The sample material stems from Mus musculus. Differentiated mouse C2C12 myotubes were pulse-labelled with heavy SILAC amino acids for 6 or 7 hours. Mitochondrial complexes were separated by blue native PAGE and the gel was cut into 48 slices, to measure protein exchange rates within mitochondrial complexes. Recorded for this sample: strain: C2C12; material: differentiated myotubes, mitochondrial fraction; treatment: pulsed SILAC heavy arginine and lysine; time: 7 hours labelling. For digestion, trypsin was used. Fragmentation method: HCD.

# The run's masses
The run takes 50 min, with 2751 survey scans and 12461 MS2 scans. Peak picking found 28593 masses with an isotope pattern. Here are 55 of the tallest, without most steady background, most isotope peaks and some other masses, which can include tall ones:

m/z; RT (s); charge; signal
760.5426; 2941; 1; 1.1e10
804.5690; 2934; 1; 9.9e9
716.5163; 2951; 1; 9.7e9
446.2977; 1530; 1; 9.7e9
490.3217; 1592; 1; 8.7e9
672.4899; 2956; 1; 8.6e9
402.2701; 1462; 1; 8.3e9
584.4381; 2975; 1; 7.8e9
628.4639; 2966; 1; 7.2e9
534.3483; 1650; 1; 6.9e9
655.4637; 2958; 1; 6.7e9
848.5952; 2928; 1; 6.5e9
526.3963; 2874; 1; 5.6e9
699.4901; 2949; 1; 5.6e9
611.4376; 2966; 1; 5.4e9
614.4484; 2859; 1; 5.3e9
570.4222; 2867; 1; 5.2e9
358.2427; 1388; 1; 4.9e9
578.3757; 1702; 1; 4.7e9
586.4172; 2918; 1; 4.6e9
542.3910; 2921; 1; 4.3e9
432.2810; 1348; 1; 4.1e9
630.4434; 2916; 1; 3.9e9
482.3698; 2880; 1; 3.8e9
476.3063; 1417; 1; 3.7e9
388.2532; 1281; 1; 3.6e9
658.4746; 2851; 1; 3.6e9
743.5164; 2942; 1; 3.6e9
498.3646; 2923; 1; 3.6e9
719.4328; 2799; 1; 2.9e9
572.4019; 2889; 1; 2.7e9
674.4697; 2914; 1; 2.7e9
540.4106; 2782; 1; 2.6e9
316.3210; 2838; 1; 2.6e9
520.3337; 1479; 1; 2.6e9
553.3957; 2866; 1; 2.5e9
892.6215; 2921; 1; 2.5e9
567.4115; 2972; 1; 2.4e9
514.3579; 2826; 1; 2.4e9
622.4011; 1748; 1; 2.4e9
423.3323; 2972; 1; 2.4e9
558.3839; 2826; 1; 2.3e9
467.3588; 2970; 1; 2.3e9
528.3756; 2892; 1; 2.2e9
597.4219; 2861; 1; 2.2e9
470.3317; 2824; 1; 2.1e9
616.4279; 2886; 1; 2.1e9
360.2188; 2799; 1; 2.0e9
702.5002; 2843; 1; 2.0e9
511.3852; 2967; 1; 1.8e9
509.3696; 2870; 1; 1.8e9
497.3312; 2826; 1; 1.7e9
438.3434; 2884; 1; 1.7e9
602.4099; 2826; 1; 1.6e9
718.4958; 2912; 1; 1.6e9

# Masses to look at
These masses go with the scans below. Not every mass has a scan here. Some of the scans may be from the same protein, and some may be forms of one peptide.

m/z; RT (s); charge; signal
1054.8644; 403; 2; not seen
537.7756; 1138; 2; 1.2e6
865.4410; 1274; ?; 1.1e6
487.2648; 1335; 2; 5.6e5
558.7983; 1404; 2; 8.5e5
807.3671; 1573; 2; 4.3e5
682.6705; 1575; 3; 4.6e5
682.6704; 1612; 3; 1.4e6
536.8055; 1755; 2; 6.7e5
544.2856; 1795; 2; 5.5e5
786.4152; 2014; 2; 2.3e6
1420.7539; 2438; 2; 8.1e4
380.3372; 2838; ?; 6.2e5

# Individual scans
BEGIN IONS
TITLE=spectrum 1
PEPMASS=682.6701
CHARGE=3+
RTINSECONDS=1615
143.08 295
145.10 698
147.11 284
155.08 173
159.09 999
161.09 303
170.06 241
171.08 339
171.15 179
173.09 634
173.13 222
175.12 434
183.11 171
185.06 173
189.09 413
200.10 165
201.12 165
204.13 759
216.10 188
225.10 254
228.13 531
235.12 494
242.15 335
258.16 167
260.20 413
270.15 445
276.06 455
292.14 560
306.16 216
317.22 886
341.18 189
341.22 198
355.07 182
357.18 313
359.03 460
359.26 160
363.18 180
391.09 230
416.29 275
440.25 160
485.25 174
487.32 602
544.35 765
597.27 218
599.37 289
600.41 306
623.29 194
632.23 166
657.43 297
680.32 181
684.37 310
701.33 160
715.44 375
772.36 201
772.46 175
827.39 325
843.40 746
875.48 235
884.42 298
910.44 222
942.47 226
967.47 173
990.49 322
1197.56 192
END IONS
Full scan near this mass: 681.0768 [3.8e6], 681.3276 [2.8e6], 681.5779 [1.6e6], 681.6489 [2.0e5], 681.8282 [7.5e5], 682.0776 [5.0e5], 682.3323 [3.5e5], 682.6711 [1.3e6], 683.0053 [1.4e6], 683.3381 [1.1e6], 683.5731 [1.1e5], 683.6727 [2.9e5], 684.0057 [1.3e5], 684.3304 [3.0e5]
Peaks accounted for: none made
Best match: unidentified

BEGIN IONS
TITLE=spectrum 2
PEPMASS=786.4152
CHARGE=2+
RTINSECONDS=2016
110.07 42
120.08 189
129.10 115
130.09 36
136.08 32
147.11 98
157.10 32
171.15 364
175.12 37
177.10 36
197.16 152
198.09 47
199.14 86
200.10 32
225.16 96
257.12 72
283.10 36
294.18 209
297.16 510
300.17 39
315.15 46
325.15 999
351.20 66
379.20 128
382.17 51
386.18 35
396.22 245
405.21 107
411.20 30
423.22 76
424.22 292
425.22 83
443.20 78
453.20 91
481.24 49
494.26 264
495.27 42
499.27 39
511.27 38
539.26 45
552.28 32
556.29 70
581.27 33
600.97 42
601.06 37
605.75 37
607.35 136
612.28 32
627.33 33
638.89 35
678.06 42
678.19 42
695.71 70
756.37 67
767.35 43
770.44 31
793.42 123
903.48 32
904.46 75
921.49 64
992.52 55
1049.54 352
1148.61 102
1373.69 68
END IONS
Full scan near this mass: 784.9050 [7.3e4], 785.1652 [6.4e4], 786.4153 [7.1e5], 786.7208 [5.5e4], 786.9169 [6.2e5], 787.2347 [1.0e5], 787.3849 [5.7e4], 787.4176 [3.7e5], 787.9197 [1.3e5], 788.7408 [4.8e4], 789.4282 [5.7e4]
Peaks accounted for: y4 at 556.29 | y7 +AQR[Label:13C(6)15N(4)] at 921.49 | y8 +Q at 1049.54 | y9 +V at 1148.61 | y4-NH3 at 539.26 | y7-H2O at 903.48 | y7-NH3 at 904.46
Best match: R[Label:13C(6)15N(4)]QEVQAQR[Label:13C(6)15N(4)]EIER[Label:13C(6)15N(4)]
Confidence in the match: 40%
Other possibilities: -
From: Coiled-coil domain-containing protein 18 (Ccdc18, Q640L5), if the peptide is right

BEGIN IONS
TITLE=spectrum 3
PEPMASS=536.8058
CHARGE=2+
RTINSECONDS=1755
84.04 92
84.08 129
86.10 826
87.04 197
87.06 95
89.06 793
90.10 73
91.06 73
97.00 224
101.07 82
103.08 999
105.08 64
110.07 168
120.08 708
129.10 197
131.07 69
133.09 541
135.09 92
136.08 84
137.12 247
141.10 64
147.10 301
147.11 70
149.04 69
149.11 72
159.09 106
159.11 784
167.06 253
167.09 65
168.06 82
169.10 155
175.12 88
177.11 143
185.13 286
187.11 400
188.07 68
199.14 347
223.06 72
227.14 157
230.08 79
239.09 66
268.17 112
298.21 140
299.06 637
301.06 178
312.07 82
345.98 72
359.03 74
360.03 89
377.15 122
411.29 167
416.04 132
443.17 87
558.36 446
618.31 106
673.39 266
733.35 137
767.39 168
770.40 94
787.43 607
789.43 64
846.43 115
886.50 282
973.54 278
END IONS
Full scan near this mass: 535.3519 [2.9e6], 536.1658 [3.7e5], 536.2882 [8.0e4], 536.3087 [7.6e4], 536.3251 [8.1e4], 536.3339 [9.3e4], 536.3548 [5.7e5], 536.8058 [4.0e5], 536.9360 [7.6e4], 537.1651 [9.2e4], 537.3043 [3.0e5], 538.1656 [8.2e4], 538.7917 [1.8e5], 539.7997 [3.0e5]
Peaks accounted for: y1 +R[Label:13C(6)15N(4)] at 185.13 | y2 +I at 298.21 | y3 +I at 411.29 | y4 +F at 558.36 | y5 +D at 673.39 | y6 +N at 787.43 | y7 +V at 886.50 | y8 +S at 973.54 | b2 +VS at 187.11 | y6-NH3 at 770.40 | b2-H2O at 169.10 | b3-H2O at 268.17 | a2 at 159.11 | NDF internal at 377.15 | immonium L/I at 86.10 | immonium N at 87.06 | immonium F at 120.08
Best match: VSVNDFIIR[Label:13C(6)15N(4)]
Confidence in the match: 99%
Other possibilities: -
From: Pyruvate dehydrogenase protein X component, mitochondrial (Pdhx, Q8BKZ9)

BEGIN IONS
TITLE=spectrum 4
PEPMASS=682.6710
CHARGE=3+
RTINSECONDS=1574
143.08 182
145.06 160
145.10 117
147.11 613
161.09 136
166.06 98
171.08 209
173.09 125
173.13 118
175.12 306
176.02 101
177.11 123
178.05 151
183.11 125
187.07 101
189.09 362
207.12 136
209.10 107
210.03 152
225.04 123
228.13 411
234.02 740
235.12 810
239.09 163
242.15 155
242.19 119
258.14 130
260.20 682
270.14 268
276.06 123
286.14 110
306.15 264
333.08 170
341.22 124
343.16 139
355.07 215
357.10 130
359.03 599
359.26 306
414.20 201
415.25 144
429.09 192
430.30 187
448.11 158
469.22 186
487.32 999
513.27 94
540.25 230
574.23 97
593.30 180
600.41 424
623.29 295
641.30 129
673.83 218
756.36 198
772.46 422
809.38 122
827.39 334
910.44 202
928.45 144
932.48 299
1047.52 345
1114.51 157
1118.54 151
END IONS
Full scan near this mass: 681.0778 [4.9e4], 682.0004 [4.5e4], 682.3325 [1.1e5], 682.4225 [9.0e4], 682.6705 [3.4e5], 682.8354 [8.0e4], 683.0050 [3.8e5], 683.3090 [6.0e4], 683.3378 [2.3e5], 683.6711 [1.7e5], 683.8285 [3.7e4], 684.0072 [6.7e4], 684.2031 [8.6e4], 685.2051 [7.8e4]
Peaks accounted for: y1 +K at 147.11 | y2 +L at 260.20 | y3 +V at 359.26 | y4 +A at 430.30 | y5 +G at 487.32 | y6 +L at 600.41 | y7 +D[Carbamidomethyl] at 772.46 | y8 +C[Carbamidomethyl] at 932.48 | y9 +D at 1047.52 | y10 +A at 1118.54 | b2 +ST at 189.09 | b6 at 593.30 | b7 +Y at 756.36 | b9 +AT at 928.45 | b11 +AD at 1114.51 | y2-H2O at 242.19 | b2-H2O at 171.08 | b3-H2O at 270.14 | b9-H2O at 910.44 | a2 at 161.09 | AT-CO internal at 145.10 | AT internal at 173.09 | AD internal at 187.07 | PH-CO internal at 207.12 | HA internal at 209.10 | GAV internal at 228.13 | PH internal at 235.12 | LGA internal at 242.15 | D[Carbamidomethyl]L-CO internal at 258.14 | DC[Carbamidomethyl] internal at 276.06 | D[Carbamidomethyl]L internal at 286.14 | PHA internal at 306.15 | C[Carbamidomethyl]D[Carbamidomethyl] internal at 333.08 | LGAV internal at 341.22 | D[Carbamidomethyl]LG internal at 343.16 | D[Carbamidomethyl]LGA internal at 414.20 | DC[Carbamidomethyl]D[Carbamidomethyl] internal at 448.11 | PHAY internal at 469.22 | PHAYA internal at 540.25 | PHAYAT internal at 641.30
Best match: STVPHAYATADC[Carbamidomethyl]D[Carbamidomethyl]LGAVLK
Confidence in the match: 90%
Other possibilities: -
From: Pyruvate dehydrogenase protein X component, mitochondrial (Pdhx, Q8BKZ9)

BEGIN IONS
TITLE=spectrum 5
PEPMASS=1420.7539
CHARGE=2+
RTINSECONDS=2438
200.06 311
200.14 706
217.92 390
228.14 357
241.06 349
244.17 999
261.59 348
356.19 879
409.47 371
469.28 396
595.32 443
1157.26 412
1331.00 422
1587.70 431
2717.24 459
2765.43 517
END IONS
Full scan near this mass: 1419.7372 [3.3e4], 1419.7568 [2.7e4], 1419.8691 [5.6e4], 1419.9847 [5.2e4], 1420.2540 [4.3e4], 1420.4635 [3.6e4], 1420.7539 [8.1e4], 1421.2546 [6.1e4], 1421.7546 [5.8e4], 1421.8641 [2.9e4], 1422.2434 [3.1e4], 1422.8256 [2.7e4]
Peaks accounted for: y2 +PK at 244.17 | b2 +NI at 228.14 | b3 +Q at 356.19 | b4 +L at 469.28 | b6-H2O at 595.32 | a2 at 200.14
Best match: NIQLGSLIALMVEEGEDWKQVEIPK selected as M+1
Confidence in the match: 60%
Other possibilities: -
From: Pyruvate dehydrogenase protein X component, mitochondrial (Pdhx, Q8BKZ9), if the peptide is right

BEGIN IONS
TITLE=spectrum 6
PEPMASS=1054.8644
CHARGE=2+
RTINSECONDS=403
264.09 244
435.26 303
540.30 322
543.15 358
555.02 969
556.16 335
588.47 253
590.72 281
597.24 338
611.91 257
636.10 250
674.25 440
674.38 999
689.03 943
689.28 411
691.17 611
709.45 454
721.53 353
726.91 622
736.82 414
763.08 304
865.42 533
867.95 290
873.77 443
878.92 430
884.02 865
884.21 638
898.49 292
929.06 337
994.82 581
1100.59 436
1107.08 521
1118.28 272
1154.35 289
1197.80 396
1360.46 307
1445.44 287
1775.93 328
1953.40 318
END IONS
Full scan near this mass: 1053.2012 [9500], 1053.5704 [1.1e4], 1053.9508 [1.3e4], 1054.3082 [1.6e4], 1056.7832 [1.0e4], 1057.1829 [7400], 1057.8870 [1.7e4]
Peaks accounted for: none made
Best match: unknown

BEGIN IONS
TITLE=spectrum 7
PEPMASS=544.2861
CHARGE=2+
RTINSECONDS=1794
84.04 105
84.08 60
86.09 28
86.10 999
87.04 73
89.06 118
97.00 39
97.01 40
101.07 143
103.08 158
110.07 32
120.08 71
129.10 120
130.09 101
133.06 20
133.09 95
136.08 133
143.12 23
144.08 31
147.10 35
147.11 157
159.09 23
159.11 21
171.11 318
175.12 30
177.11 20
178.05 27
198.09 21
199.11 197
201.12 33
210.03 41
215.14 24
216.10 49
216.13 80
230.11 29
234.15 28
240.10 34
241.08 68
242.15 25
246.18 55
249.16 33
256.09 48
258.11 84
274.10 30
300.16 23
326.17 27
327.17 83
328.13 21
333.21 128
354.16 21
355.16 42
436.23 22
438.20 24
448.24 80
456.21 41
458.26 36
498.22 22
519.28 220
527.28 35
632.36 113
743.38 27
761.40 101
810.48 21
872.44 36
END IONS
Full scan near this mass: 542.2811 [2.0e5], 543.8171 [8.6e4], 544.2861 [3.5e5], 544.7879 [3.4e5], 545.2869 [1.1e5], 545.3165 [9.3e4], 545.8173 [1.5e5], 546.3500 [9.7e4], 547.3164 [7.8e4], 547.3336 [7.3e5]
Peaks accounted for: y1 +K at 147.11 | y2 +V at 246.18 | y3 +S at 333.21 | y4 +D at 448.24 | y5 +A at 519.28 | y6 +I at 632.36 | y7 +E at 761.40 | b2 +[Formyl]-GI at 199.11 | b3 +Q at 327.17 | b4 +E at 456.21 | y1-H2O at 129.10 | y1-NH3 at 130.09 | y8-NH3 at 872.44 | y8-H2O++ at 436.23 | b4-H2O at 438.20 | a2 at 171.11 | QE-CO internal at 230.11 | QE-H2O internal at 240.10 | IQ internal at 242.15 | ADS-H2O internal at 256.09 | QE internal at 258.11 | ADS internal at 274.10 | IAD internal at 300.16 | immonium E-H2O at 84.04 | immonium K-NH3 at 84.08 | immonium L/I at 86.10 | immonium Q at 101.07
Best match: [Formyl]-GIQEIADSVK
Confidence in the match: 85%
Other possibilities: -
From: Pyruvate dehydrogenase protein X component, mitochondrial (Pdhx, Q8BKZ9)

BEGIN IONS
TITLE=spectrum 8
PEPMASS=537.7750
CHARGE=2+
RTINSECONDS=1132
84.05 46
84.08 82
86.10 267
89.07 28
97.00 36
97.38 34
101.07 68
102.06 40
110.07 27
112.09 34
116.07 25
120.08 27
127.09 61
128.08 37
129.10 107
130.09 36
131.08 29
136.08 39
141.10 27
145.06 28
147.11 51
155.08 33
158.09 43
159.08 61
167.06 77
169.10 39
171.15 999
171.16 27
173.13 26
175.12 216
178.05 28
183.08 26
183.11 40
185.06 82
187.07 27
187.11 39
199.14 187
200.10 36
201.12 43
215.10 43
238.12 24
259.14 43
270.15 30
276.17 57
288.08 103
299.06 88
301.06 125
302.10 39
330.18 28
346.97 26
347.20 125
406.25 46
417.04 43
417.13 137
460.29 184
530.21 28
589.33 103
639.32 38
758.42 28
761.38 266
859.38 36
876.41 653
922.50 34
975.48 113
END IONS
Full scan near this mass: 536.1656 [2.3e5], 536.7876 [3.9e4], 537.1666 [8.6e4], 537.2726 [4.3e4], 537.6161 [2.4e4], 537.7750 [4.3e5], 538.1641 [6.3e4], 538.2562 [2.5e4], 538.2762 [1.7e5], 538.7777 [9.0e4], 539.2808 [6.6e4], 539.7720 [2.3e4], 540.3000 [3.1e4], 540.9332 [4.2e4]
Peaks accounted for: y1 +R at 175.12 | y2 +T at 276.17 | y3 +A at 347.20 | y4 +L at 460.29 | y5 +E at 589.33 | y6 +D[Carbamidomethyl] at 761.38 | y7 +D at 876.41 | y8 +V at 975.48 | b2 +VV at 199.14 | y1-NH3 at 158.09 | y2-NH3 at 259.14 | y3-NH3 at 330.18 | y7-NH3 at 859.38 | a2 at 171.15 | VD-CO internal at 187.11 | VD internal at 215.10 | DD[Carbamidomethyl] internal at 288.08 | D[Carbamidomethyl]E internal at 302.10 | DD[Carbamidomethyl]E internal at 417.13 | DD[Carbamidomethyl]EL internal at 530.21 | immonium E-H2O at 84.05 | immonium L/I at 86.10 | immonium E at 102.06 | immonium R-NH3 at 112.09
Best match: VVDD[Carbamidomethyl]ELATR
Confidence in the match: 90%
Other possibilities: -
From: Pyruvate dehydrogenase protein X component, mitochondrial (Pdhx, Q8BKZ9)

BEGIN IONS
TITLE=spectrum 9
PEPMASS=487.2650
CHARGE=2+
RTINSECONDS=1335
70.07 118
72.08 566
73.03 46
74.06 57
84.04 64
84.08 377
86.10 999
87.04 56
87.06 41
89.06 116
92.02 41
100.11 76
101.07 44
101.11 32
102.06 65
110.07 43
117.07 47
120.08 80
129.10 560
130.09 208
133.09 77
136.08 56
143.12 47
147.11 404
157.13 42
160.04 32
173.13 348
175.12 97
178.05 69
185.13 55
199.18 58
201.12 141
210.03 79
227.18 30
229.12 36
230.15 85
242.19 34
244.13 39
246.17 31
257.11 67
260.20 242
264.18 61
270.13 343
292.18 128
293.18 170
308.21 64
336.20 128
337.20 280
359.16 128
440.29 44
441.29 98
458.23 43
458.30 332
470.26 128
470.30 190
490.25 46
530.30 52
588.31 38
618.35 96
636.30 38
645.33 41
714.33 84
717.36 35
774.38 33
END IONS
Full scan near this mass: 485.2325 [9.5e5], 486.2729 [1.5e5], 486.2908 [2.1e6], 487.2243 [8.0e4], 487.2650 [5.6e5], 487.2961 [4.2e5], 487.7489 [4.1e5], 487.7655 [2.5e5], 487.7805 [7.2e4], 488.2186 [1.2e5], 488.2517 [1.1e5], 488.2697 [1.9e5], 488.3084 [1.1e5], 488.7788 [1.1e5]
Peaks accounted for: y1 +K at 147.11 | y2 +I at 260.20 | y4 +DD at 490.25 | y5 +K at 618.35 | b2 +[Formyl]-DL at 257.11 | b6 at 714.33 | y1-H2O at 129.10 | y1-NH3 at 130.09 | y2-H2O at 242.19 | a2 at 229.12 | KDD internal at 359.16 | immonium V at 72.08 | immonium K-NH3 at 84.08 | immonium L/I at 86.10 | immonium K at 101.11
Best match: [Formyl]-DLVKDDIK
Confidence in the match: 70%
Other possibilities: -
From: Pyruvate dehydrogenase protein X component, mitochondrial (Pdhx, Q8BKZ9), if the peptide is right

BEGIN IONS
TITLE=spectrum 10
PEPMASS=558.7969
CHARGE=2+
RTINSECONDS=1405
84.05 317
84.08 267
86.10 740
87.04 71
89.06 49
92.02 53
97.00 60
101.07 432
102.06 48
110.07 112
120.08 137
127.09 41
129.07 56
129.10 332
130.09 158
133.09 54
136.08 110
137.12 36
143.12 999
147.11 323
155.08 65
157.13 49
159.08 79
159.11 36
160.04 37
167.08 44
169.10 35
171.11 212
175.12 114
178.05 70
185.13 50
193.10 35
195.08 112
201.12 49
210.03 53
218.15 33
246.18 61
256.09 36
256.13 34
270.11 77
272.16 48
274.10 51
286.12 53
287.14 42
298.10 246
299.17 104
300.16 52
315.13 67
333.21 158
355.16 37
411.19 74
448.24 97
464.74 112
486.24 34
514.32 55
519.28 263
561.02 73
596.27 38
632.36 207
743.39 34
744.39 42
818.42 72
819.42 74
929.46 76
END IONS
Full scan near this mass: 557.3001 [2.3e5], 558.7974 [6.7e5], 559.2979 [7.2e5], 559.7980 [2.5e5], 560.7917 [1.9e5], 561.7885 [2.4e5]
Relative to scan 7, this peptide measures about 29.02 Da heavier. Shared peaks include that scan's y1, y2, y3, y4, y5 and y6.
Peaks accounted for: y1 +K at 147.11 | y2 +V at 246.18 | y3 +S at 333.21 | y4 +D at 448.24 | y5 +A at 519.28 | y6 +I at 632.36 | y7 +E[Carbamidomethyl] at 818.42 | b2 +GI at 171.11 | b3 +Q at 299.17 | y1-H2O at 129.10 | y1-NH3 at 130.09 | y8-NH3 at 929.46 | y8-H2O++ at 464.74 | a2 at 143.12 | IA-CO internal at 157.13 | IA internal at 185.13 | ADS-H2O internal at 256.09 | E[Carbamidomethyl]I-CO internal at 272.16 | ADS internal at 274.10 | QE[Carbamidomethyl]-CO internal at 287.14 | E[Carbamidomethyl]I internal at 300.16 | QE[Carbamidomethyl] internal at 315.13 | immonium Q-NH3 at 84.05 | immonium K-NH3 at 84.08 | immonium L/I at 86.10 | immonium Q at 101.07 | y7 M+1 at 819.42
Best match: GIQE[Carbamidomethyl]IADSVK
Confidence in the match: 90%
Other possibilities: -
From: Pyruvate dehydrogenase protein X component, mitochondrial (Pdhx, Q8BKZ9)

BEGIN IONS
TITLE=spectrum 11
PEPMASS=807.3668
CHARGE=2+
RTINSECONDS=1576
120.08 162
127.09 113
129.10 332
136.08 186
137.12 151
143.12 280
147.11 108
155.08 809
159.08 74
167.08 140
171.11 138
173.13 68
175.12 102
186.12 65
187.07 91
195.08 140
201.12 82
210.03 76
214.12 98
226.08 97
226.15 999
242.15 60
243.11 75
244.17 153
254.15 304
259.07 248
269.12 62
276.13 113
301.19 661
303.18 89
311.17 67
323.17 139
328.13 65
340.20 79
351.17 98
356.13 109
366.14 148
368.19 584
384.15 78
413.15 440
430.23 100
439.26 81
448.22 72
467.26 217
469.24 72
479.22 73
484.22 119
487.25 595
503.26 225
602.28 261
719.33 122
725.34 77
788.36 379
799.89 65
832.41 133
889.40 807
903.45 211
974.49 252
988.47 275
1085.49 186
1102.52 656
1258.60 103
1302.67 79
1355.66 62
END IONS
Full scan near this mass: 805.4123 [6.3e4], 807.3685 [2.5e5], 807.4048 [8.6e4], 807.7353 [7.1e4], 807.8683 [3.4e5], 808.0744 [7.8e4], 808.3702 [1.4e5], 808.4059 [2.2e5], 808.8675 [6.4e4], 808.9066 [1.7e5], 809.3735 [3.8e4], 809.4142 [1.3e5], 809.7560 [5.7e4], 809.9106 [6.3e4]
Peaks accounted for: y1 +K at 147.11 | y2 +P at 244.17 | y3 +G at 301.19 | y4 +E at 430.23 | y5 +G at 487.25 | y6 +D at 602.28 | y7 +W at 788.36 | y8 +T at 889.40 | y9 +V at 988.47 | y10 +N at 1102.52 | y12 +GV at 1258.60 | y13 +P at 1355.66 | b2 +[Gln->pyro-Glu]-QM[Oxidation] at 259.07 | b3 +P at 356.13 | b4 +G at 413.15 | y1-H2O at 129.10 | y2-H2O at 226.15 | y5-H2O at 469.24 | y10-NH3 at 1085.49 | b2-CH4SO at 195.08 | b5-CH4SO at 448.22 | a3 at 328.13 | PG-CO internal at 127.09 | PG internal at 155.08 | GE-CO internal at 159.08 | VT-CO internal at 173.13 | VN-CO internal at 186.12 | GE internal at 187.07 | VT internal at 201.12 | VN internal at 214.12 | PGV internal at 254.15 | PGVN internal at 368.19 | PGVNV internal at 467.26
Best match: [Gln->pyro-Glu]-QM[Oxidation]PGVNVTWDGEGPK
Confidence in the match: 99%
Other possibilities: -
From: Pyruvate dehydrogenase protein X component, mitochondrial (Pdhx, Q8BKZ9)

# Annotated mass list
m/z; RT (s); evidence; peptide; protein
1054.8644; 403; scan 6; not assigned; -
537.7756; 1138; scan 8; VVDD[Carbamidomethyl]ELATR; Pdhx
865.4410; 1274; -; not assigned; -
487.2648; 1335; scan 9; [Formyl]-DLVKDDIK (uncertain); Pdhx, if the peptide is right
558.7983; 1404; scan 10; GIQE[Carbamidomethyl]IADSVK; Pdhx
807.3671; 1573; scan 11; [Gln->pyro-Glu]-QM[Oxidation]PGVNVTWDGEGPK; Pdhx
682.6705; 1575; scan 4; STVPHAYATADC[Carbamidomethyl]D[Carbamidomethyl]LGAVLK; Pdhx
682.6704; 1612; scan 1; not assigned; -
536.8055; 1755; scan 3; VSVNDFIIR[Label:13C(6)15N(4)]; Pdhx
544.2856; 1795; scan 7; [Formyl]-GIQEIADSVK; Pdhx
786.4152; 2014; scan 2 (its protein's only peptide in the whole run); R[Label:13C(6)15N(4)]QEVQAQR[Label:13C(6)15N(4)]EIER[Label:13C(6)15N(4)] (only a guess); Ccdc18, if the peptide is right (rests on one peptide)
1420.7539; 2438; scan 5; NIQLGSLIALMVEEGEDWKQVEIPK selected as M+1 (uncertain); Pdhx, if the peptide is right
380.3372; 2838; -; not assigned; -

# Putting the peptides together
- Scans 3, 4, 7, 8, 10 and 11: 5 peptides of Pyruvate dehydrogenase protein X component, mitochondrial (Pdhx, Q8BKZ9). These scans cover residues 296-314, 326-334, 342-356, 385-394 and 477-485 of its 501 residues. Scans 5 and 9 may belong here too.